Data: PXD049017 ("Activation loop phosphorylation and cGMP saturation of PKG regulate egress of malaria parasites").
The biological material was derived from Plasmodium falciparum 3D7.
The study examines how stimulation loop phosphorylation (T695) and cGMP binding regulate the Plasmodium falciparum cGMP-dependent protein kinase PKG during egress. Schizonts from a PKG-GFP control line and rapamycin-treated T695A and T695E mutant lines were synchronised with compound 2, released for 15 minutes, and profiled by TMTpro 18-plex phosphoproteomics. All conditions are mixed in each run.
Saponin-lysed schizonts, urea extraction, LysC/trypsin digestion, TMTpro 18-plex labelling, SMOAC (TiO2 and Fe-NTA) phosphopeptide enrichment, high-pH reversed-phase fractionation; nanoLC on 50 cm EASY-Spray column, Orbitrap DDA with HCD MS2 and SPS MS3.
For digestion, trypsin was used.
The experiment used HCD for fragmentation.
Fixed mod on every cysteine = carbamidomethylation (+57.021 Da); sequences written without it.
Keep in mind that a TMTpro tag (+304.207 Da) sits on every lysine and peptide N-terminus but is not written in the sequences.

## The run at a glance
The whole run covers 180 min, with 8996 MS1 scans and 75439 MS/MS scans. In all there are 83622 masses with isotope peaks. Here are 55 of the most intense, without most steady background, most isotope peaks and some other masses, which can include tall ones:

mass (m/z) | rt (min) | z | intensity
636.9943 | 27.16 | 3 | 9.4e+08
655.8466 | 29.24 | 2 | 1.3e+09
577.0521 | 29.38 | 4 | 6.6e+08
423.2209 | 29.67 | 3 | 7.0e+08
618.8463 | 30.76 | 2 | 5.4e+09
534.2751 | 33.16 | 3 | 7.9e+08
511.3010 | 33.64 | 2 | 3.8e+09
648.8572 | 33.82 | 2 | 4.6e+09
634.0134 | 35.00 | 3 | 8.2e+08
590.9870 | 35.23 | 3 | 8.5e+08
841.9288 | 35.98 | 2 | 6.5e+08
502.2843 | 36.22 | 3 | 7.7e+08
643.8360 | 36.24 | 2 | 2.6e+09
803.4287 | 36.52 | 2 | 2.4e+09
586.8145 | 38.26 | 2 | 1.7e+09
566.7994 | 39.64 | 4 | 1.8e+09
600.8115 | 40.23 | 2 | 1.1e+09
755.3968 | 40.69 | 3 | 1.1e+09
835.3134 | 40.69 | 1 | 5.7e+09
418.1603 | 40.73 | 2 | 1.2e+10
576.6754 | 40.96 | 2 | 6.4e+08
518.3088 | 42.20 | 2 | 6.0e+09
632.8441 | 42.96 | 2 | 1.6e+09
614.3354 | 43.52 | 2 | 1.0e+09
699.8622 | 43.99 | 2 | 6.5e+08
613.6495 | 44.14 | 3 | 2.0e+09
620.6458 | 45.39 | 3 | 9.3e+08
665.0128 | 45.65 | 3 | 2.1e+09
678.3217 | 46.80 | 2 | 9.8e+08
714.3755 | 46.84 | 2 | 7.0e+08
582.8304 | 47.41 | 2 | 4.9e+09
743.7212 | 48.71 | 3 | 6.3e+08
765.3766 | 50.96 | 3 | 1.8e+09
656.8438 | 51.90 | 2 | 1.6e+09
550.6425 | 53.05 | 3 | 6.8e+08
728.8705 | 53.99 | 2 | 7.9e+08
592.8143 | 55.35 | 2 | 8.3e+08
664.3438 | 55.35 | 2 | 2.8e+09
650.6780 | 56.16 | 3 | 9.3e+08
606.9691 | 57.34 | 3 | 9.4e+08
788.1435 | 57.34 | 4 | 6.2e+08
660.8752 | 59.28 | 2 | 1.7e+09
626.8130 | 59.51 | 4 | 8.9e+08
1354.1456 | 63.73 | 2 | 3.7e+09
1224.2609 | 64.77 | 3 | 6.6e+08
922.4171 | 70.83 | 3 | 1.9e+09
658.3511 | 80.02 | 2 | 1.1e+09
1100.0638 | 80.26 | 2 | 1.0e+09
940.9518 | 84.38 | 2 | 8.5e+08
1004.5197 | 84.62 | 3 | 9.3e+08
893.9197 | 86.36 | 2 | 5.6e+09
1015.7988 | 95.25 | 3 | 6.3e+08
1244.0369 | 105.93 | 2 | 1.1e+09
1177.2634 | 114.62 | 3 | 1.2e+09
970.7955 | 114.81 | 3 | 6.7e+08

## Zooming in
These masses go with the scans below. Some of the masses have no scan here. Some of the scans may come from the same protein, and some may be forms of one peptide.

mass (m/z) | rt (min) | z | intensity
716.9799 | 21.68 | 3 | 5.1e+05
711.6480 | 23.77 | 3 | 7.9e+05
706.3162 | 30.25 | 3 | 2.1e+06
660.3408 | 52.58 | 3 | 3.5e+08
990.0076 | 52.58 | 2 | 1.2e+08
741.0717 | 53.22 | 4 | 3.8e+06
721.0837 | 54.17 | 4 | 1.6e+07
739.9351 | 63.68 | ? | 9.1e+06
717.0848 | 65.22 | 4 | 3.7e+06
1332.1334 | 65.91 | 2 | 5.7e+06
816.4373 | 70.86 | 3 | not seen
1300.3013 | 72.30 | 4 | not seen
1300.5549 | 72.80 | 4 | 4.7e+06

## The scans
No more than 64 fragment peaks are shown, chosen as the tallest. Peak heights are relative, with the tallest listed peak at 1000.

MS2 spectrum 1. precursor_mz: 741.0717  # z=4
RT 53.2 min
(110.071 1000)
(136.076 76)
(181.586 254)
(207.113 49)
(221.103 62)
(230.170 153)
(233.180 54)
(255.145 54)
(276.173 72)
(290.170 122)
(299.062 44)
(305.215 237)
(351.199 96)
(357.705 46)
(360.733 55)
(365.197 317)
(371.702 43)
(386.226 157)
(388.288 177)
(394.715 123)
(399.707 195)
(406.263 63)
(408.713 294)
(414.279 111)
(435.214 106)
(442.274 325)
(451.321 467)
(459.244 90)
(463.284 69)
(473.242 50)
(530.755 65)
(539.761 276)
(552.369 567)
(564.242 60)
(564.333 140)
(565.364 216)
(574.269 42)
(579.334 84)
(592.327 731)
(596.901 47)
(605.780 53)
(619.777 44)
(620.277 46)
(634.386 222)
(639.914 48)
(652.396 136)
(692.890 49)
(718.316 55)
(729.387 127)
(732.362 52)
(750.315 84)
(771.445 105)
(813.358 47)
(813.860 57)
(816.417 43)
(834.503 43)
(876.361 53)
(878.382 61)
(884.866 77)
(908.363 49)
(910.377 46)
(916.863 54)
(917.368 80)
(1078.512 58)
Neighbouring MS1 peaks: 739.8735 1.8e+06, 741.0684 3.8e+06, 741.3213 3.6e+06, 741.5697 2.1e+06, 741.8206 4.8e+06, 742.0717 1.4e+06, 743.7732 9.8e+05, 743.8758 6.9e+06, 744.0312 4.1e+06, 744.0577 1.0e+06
Fragment matches: 451.32 y1 +K | 552.37 y2 +T | 442.27 b1 +H | 579.33 b2 +H | 290.17 b2^2+ | 371.70 b3^2+ +Y | 360.73 y4-98^2+ | 834.50 y5-98 | 414.28 a1 | 110.07 H immonium | 136.08 Y immonium | 305.22 tag ion
Call: HHYSNM[+15.9949]YHDS[+79.9663]DELNS[+79.9663]VTK
ID confidence: weak
Other candidates: HHYSNM[+15.9949]Y[+79.9663]HDSDELNS[+79.9663]VTK (very weak); HHYS[+79.9663]NM[+15.9949]YHDSDELNS[+79.9663]VTK (very weak)

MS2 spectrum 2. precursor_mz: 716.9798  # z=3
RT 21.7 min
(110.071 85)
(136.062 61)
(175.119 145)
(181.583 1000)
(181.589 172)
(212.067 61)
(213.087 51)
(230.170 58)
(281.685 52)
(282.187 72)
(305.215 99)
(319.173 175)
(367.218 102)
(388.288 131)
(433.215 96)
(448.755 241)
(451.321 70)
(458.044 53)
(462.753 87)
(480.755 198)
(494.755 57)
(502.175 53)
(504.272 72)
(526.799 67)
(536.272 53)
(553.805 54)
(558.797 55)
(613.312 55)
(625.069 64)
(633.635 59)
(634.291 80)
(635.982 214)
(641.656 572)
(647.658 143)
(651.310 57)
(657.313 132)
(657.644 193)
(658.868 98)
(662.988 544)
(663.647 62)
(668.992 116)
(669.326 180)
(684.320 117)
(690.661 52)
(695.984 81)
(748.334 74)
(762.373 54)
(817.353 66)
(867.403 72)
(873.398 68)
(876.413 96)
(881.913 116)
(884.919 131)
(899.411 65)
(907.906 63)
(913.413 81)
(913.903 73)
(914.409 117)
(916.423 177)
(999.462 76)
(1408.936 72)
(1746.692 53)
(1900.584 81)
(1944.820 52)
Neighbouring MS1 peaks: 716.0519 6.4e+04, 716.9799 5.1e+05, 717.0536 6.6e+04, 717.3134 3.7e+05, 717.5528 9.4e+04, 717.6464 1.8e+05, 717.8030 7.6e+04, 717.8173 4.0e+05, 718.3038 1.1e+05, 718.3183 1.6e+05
Fragment matches: 175.12 y1 +R | 319.17 y3 +GS | 433.22 y4 +N | 634.29 y6 +SN | 748.33 y7 +N | 494.76 b5^2+ | 817.35 y8-98 | 916.42 y9-98 | 684.32 parent-98^3+ | 110.07 H immonium | 305.22 tag ion
Call: REM[+15.9949]NHM[+15.9949]VS[+79.9663]NSNNGSR
ID confidence: strong
Other candidates: none

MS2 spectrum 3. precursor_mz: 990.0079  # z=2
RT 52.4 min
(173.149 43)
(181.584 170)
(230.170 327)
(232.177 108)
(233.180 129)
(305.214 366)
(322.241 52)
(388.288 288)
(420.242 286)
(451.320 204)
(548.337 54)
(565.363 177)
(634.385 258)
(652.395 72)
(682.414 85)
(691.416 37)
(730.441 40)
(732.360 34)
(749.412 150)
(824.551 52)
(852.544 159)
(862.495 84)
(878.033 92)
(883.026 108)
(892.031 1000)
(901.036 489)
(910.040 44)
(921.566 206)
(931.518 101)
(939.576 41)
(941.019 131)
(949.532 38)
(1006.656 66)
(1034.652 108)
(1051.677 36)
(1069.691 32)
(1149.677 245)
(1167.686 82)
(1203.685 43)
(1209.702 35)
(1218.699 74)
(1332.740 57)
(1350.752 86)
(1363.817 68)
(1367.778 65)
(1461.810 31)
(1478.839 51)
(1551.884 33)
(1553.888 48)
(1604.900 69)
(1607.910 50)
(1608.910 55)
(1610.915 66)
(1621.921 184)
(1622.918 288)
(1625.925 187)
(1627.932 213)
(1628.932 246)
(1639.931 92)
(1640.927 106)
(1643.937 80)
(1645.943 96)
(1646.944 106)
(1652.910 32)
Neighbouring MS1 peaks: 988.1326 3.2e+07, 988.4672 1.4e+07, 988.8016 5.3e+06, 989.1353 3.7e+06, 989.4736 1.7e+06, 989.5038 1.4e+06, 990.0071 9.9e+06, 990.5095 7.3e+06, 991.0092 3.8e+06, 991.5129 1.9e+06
Fragment matches: 451.32 y1 +K | 565.36 y2 +N | 732.36 y3 +S[+79.9663] | 420.24 b1 +D | 852.54 b2 +K | 548.34 y2-17 | 634.39 y3-98 | 749.41 y4-98 | 862.50 y5-98 | 1461.81 y7-98 | 921.57 b3-98 | 1034.65 b4-98 | 1149.68 b5-98 | 824.55 a2 | 941.02 parent-98^2+ | 305.21 tag ion
Call: DKS[+79.9663]IDS[+79.9663]NK
ID confidence: very strong
Other candidates: none

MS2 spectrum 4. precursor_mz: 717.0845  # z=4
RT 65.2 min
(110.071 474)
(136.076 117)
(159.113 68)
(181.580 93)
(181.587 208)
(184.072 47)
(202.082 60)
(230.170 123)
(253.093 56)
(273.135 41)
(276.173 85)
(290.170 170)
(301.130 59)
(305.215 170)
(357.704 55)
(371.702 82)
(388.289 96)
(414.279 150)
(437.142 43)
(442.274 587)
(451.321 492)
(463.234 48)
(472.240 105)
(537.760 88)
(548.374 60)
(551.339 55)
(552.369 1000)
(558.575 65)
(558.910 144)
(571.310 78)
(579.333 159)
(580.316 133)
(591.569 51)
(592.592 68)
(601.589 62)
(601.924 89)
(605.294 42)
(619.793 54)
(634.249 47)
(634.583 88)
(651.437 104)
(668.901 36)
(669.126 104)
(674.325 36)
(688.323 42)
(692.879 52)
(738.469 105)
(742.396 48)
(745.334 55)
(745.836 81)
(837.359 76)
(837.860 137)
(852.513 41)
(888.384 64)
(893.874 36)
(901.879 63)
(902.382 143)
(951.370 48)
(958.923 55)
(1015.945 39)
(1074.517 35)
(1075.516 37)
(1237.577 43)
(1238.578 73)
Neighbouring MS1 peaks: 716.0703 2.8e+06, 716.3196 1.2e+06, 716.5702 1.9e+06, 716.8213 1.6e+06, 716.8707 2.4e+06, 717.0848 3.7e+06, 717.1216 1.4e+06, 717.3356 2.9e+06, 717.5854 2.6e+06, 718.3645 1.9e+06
Fragment matches: 451.32 y1 +K | 552.37 y2 +T | 651.44 y3 +V | 738.47 y4 +S | 852.51 y5 +N | 442.27 b1 +H | 579.33 b2 +H | 290.17 b2^2+ | 742.40 b3 +Y | 371.70 b3^2+ | 472.24 b5^2+ +SN | 1074.52 b6 +M | 537.76 b6^2+ | 1237.58 b7 +Y | 745.33 b9^2+ +HD | 634.25 b12^3+ +S[+79.9663]DE | 463.23 b5-18^2+ | 837.36 b11-98^2+ | 901.88 b12-98^2+ | 414.28 a1 | 551.34 a2 | 184.07 int SN-18 | 202.08 int SN | 253.09 int HD | 273.14 int HY-28 | 301.13 int HY | 110.07 H immonium | 136.08 Y immonium | 305.22 tag ion | 634.58 b12^3+ M+1 | 745.84 b9^2+ M+1 | 837.86 b11-98^2+ M+1 | 1075.52 b6 M+1
Call: HHYSNMYHDS[+79.9663]DELNSVTK
ID confidence: very strong
Other candidates: none

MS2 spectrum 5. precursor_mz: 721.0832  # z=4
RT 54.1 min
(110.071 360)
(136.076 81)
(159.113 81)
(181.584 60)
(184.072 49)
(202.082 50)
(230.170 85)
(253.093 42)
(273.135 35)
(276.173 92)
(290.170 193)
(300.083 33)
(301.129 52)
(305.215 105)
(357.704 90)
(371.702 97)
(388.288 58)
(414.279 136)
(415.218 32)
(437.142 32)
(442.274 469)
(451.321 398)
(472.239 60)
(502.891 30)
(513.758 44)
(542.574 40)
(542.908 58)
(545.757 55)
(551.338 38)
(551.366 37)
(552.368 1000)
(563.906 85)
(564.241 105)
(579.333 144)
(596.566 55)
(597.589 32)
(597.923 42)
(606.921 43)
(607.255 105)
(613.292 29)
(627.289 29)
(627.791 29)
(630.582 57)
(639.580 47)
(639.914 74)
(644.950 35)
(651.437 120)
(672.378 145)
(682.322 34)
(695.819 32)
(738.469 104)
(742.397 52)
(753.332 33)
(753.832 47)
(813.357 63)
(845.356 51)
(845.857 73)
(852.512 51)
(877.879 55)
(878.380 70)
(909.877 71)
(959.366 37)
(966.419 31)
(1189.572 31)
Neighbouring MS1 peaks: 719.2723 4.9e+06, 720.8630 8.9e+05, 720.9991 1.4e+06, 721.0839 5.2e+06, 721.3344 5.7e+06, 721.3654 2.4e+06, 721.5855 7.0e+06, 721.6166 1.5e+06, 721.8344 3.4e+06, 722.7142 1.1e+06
Relative to scan 4, this peptide measures about 15.99 Da heavier. Recurring here: that scan's b3, b3^2+, b5^2+, y1, y2, y3, y4 and y5. Moved by the same mass, divided by the ion's charge: that scan's b6^2+ to 545.76, b9^2+ to 753.33, b12^3+ to 639.58.
Fragment matches: 451.32 y1 +K | 552.37 y2 +T | 651.44 y3 +V | 738.47 y4 +S | 852.51 y5 +N | 442.27 b1 +H | 579.33 b2 +H | 290.17 b2^2+ | 742.40 b3 +Y | 371.70 b3^2+ | 415.22 b4^2+ +S | 472.24 b5^2+ +N | 545.76 b6^2+ +M[+15.9949] | 627.29 b7^2+ +Y | 695.82 b8^2+ +H | 753.33 b9^2+ +D | 596.57 b11^3+ +S[+79.9663]D | 639.58 b12^3+ +E | 1189.57 b7-64 | 845.36 b11-98^2+ | 909.88 b12-98^2+ | 966.42 b13-98^2+ | 414.28 a1 | 551.34 a2 | 184.07 int SN-18 | 202.08 int SN | 253.09 int HD | 273.14 int HY-28 | 301.13 int HY | 110.07 H immonium | 136.08 Y immonium | 305.22 tag ion | 627.79 b7^2+ M+1 | 639.91 b12^3+ M+1 | 753.83 b9^2+ M+1 | 845.86 b11-98^2+ M+1
Call: HHYSNM[+15.9949]YHDS[+79.9663]DELNSVTK
ID confidence: very strong
Other candidates: none

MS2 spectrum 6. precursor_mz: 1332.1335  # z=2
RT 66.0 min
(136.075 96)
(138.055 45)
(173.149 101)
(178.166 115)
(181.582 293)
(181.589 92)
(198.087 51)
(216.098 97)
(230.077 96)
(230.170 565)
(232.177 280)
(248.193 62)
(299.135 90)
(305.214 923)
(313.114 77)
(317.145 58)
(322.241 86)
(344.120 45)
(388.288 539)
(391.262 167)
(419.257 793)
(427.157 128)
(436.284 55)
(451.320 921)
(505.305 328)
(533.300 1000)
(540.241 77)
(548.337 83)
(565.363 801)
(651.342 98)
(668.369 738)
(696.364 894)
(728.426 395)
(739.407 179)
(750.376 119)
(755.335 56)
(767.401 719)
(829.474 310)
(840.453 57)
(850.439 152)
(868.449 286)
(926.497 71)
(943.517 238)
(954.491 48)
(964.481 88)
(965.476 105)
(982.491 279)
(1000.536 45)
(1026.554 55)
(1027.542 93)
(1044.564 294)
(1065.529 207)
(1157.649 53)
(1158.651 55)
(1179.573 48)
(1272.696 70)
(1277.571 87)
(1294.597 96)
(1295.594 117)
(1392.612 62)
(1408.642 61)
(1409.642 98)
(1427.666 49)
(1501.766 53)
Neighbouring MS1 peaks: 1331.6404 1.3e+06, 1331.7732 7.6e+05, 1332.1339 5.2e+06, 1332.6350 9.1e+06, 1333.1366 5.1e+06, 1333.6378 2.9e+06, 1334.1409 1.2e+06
Fragment matches: 451.32 y1 +K | 565.36 y2 +N | 728.43 y3 +Y | 829.47 y4 +T | 943.52 y5 +N | 1044.56 y6 +T | 1157.65 y7 +I | 419.26 b1 +N | 533.30 b2 +N | 696.36 b3 +Y | 767.40 b4 +A | 868.45 b5 +T | 982.49 b6 +N | 548.34 y2-17 | 926.50 y5-17 | 1026.55 y6-18 | 1027.54 y6-17 | 750.38 b4-17 | 850.44 b5-18 | 964.48 b6-18 | 1065.53 b7-98 | 1179.57 b8-98 | 1294.60 b9-98 | 1408.64 b10-98 | 391.26 a1 | 505.31 a2 | 668.37 a3 | 739.41 a4 | 840.45 a5 | 954.49 a6 | 198.09 int TN-18 | 216.10 int TN | 230.08 int ND | 299.14 int TNT-18 | 317.15 int TNT | 344.12 int NDN | 136.08 Y immonium | 305.21 tag ion | 965.48 b6-18 M+1 | 1158.65 y7 M+1 | 1295.59 b9-98 M+1 | 1409.64 b10-98 M+1
Call: NNYATNT[+79.9663]NDNITNTYNK
ID confidence: very strong
Other candidates: none

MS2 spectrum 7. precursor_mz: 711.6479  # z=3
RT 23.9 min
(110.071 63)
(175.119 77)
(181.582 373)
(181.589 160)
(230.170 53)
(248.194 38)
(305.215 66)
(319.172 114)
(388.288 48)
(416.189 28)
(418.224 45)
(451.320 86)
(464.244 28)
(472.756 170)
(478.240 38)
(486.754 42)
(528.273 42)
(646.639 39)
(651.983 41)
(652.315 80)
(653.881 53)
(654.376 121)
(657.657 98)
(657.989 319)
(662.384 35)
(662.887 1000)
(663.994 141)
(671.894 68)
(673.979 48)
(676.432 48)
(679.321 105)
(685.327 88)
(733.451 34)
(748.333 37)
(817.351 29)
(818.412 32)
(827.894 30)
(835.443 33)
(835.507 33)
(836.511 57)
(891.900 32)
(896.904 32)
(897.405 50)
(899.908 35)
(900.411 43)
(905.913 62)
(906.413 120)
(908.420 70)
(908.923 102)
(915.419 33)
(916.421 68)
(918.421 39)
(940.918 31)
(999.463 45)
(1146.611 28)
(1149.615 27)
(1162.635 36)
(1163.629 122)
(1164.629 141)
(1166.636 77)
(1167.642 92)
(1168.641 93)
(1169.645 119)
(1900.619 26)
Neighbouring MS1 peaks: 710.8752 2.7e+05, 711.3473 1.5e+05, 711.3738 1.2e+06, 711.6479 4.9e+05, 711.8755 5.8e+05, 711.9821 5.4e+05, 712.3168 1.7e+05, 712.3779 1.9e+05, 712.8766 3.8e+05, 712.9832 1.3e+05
Relative to scan 2, this peptide measures about 16.00 Da lighter. The peaks in common include that scan's y1, y3 and y7. Moved by the same mass, divided by the ion's charge: scan 2's b5^2+ to 486.75.
Fragment matches: 175.12 y1 +R | 319.17 y3 +GS | 748.33 y7 | 835.44 b4 | 418.22 b4^2+ | 486.75 b5^2+ +H | 416.19 y4-17 | 817.35 y8-98 | 916.42 y9-98 | 818.41 b4-17 | 478.24 b5-17^2+ | 110.07 H immonium | 305.22 tag ion
Call: REMNHM[+15.9949]VS[+79.9663]NSNNGSR
ID confidence: strong
Other candidates: none

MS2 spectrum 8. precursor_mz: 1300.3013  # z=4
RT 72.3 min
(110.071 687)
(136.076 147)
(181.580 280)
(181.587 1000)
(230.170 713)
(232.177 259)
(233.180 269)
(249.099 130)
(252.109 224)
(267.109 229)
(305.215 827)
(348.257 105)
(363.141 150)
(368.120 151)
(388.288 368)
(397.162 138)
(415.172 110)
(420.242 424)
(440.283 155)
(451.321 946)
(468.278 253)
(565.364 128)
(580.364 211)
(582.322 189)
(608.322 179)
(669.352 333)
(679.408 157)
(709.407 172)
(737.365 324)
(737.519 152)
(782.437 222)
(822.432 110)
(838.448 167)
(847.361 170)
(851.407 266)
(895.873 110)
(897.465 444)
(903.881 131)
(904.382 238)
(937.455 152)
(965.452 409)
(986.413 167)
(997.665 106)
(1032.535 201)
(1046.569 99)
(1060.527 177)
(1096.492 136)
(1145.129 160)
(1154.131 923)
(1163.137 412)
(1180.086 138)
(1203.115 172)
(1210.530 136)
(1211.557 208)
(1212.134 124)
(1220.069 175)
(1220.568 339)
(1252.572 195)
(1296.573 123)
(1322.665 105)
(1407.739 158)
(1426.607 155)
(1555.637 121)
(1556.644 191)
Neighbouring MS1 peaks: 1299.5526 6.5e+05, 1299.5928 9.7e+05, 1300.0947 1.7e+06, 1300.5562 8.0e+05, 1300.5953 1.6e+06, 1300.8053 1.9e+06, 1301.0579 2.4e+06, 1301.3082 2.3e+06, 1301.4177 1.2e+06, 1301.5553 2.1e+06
Fragment matches: 451.32 y1 +K | 565.36 y2 +N | 679.41 y3 +N | 420.24 b1 +D | 608.32 b3 +ST | 737.37 b4 +E | 851.41 b5 +N | 965.45 b6 +N | 1096.49 b7 +M | 1210.53 b8 +N | 1426.61 b10 +TD | 903.88 b13^2+ +EHN | 1046.57 y6-17 | 937.46 a6 | 368.12 int IS[+79.9663]S | 415.17 int HNY | 110.07 H immonium | 136.08 Y immonium | 305.22 tag ion | 904.38 b13^2+ M+1
Call: DSTENNMNTDEHNYY[+79.9663]NN[+0.9840]GNIS[+79.9663]SNDLENNIQTNNRNNNK
ID confidence: very weak
Other candidates: DSTENNMNTDEHNYY[+79.9663]NNGNIS[+79.9663]SNDLENNIQTN[+0.9840]NRNNNK (very weak); DSTENNMNTDEHNYYNNGNIS[+79.9663]S[+79.9663]NDLENNIQTNNRNNNK selected as M+1 (very weak); DSTENNMNTDEHNYY[+79.9663]NNGNIS[+79.9663]SNDLENNIQTNNRN[+0.9840]NNK (very weak)

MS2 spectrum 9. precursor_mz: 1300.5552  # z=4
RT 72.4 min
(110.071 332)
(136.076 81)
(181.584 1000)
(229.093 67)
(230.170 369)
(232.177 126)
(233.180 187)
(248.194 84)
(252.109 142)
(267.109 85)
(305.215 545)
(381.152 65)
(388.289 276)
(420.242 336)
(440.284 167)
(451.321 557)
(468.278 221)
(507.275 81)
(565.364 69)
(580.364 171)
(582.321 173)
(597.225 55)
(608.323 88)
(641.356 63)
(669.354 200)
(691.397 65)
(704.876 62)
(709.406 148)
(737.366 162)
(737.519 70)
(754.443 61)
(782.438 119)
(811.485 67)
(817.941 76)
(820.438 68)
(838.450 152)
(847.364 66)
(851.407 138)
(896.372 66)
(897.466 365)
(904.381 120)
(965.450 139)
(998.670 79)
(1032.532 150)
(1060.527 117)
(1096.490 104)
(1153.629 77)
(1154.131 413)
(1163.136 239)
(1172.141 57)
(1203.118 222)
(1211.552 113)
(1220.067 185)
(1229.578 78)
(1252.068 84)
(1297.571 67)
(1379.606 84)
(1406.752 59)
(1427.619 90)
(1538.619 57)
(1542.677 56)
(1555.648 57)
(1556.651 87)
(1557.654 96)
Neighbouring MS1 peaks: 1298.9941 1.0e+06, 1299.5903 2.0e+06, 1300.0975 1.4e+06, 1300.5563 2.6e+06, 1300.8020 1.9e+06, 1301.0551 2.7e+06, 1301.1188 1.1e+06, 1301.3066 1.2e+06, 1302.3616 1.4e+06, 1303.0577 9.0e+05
Fragment matches: 451.32 y1 +K | 565.36 y2 +N | 1406.75 y9 | 420.24 b1 +D | 507.28 b2 +S | 608.32 b3 +T | 737.37 b4 +E | 851.41 b5 +N | 965.45 b6 +N | 1096.49 b7 +M | 1555.65 b11 | 1538.62 b11-17 | 381.15 int EHN | 110.07 H immonium | 136.08 Y immonium | 305.22 tag ion | 1556.65 b11 M+1 | 1557.65 b11 M+2
Call: DSTENNMNTDEHNY[+79.9663]YNN[+0.9840]GNIS[+79.9663]SNDLENNIQTNNRNNNK selected as M+1
ID confidence: very weak
Other candidates: DSTENNMNTDEHN[+0.9840]Y[+79.9663]YNNGNIS[+79.9663]SNDLENNIQTNNRNNNK selected as M+1 (very weak); DSTENNMN[+0.9840]TDEHNY[+79.9663]YNNGNIS[+79.9663]SNDLENNIQTNNRNNNK selected as M+1 (very weak); DSTENNMNTDEHNYYNNGNIS[+79.9663]S[+79.9663]NDLENNIQTNNRNNNK selected as M+2 (very weak)

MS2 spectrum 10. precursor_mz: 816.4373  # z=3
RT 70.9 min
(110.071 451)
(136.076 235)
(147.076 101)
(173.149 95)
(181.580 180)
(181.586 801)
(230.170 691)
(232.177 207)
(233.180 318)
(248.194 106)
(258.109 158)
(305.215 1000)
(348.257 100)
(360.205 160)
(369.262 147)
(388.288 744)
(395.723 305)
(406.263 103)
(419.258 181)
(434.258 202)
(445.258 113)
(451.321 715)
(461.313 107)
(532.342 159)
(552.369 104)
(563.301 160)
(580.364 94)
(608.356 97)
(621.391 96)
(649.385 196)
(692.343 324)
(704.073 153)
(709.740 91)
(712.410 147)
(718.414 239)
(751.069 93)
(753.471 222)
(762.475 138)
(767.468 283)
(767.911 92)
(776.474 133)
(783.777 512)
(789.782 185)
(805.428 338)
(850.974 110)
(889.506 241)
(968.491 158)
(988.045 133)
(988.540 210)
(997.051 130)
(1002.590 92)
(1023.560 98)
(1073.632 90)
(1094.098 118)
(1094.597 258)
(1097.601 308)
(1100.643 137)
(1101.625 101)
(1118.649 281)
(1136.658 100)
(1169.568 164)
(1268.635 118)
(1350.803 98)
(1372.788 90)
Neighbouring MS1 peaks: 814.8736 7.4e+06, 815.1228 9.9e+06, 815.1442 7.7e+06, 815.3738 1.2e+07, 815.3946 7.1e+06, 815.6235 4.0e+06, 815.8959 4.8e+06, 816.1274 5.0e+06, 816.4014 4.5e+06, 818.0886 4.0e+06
Fragment matches: 451.32 y1 +K | 580.36 y2 +E | 434.26 b1 +E | 563.30 b2 +E | 692.34 b3 +E | 805.43 b4 +I | 968.49 b5 +Y | 1169.57 b7 +SN | 1268.64 b8 +V | 850.97 b9^2+ +K | 649.39 y3-98 | 406.26 a1 | 783.78 parent-98^3+ | 136.08 Y immonium | 305.22 tag ion
Call: EEEIYSNVKS[+79.9663]EK
ID confidence: very strong
Other candidates: none

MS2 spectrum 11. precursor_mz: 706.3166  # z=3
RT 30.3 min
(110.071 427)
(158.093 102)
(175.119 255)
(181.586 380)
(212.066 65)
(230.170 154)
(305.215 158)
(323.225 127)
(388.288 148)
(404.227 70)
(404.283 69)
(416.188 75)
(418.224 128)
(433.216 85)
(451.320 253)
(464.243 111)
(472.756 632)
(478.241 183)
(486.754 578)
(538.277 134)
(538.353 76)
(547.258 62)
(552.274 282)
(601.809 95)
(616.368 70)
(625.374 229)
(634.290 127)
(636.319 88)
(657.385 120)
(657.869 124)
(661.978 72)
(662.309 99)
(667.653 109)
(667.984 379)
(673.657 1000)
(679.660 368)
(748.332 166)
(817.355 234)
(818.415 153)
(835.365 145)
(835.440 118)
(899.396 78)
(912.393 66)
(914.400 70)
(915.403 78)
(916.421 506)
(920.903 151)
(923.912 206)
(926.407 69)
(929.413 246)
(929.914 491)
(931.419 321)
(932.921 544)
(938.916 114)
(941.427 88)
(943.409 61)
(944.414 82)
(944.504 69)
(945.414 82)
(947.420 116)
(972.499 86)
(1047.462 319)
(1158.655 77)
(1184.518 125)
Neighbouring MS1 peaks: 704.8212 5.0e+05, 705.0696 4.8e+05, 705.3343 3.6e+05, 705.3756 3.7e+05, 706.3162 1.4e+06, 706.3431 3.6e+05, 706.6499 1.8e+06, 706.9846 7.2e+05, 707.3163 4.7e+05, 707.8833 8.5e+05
Compared with scan 7, the neutral mass is about 15.99 Da lighter. The peaks in common include that scan's b4, b4^2+, b5^2+, y1 and y7.
Fragment matches: 175.12 y1 +R | 433.22 y4 +NGS | 547.26 y5 +N | 634.29 y6 +S | 748.33 y7 +N | 835.44 b4 | 418.22 b4^2+ | 972.50 b5 +H | 486.75 b5^2+ | 552.27 b6^2+ +M | 601.81 b7^2+ +V | 158.09 y1-17 | 416.19 y4-17 | 817.36 y8-98 | 916.42 y9-98 | 1047.46 y10-98 | 1184.52 y11-98 | 818.42 b4-17 | 478.24 b5-17^2+ | 636.32 b8-98^2+ | 944.50 a5 | 673.66 parent-98^3+ | 110.07 H immonium | 305.22 tag ion
Call: REMNHMVS[+79.9663]NSNNGSR
ID confidence: very strong
Other candidates: none

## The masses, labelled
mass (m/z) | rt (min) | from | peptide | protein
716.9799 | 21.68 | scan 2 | REM[+15.9949]NHM[+15.9949]VS[+79.9663]NSNNGSR | RNA helicase (Q8IAU1)
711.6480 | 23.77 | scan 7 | REMNHM[+15.9949]VS[+79.9663]NSNNGSR | RNA helicase (Q8IAU1)
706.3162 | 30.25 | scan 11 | REMNHMVS[+79.9663]NSNNGSR | RNA helicase (Q8IAU1)
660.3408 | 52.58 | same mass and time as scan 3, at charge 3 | DKS[+79.9663]IDS[+79.9663]NK | Novel putative transporter 1, putative (Q8I291)
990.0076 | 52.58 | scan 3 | DKS[+79.9663]IDS[+79.9663]NK | Novel putative transporter 1, putative (Q8I291)
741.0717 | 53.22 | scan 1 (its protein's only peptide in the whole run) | HHYSNM[+15.9949]YHDS[+79.9663]DELNS[+79.9663]VTK (only a guess) | PFE0100w, if the peptide is right (rests on one peptide)
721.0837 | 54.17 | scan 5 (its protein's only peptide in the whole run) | HHYSNM[+15.9949]YHDS[+79.9663]DELNSVTK | PFE0100w (rests on one peptide)
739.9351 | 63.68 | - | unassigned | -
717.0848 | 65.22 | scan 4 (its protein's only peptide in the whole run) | HHYSNMYHDS[+79.9663]DELNSVTK | PFE0100w (rests on one peptide)
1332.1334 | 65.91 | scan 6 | NNYATNT[+79.9663]NDNITNTYNK | RNA helicase (Q8IAU1)
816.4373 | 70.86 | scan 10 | EEEIYSNVKS[+79.9663]EK | RNA helicase (Q8IAU1)
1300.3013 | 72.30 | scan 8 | DSTENNMNTDEHNYY[+79.9663]NN[+0.9840]GNIS[+79.9663]SNDLENNIQTNNRNNNK (only a guess) | Novel putative transporter 1, putative (Q8I291), if the peptide is right
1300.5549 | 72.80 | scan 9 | DSTENNMNTDEHNY[+79.9663]YNN[+0.9840]GNIS[+79.9663]SNDLENNIQTNNRNNNK selected as M+1 (only a guess) | Novel putative transporter 1, putative (Q8I291), if the peptide is right

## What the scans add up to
- Scans 2, 6, 7, 10 and 11: 3 peptides of RNA helicase (PF3D7_0810600, Q8IAU1). These scans cover residues 27-43, 66-80 and 323-334 of its 941 residues.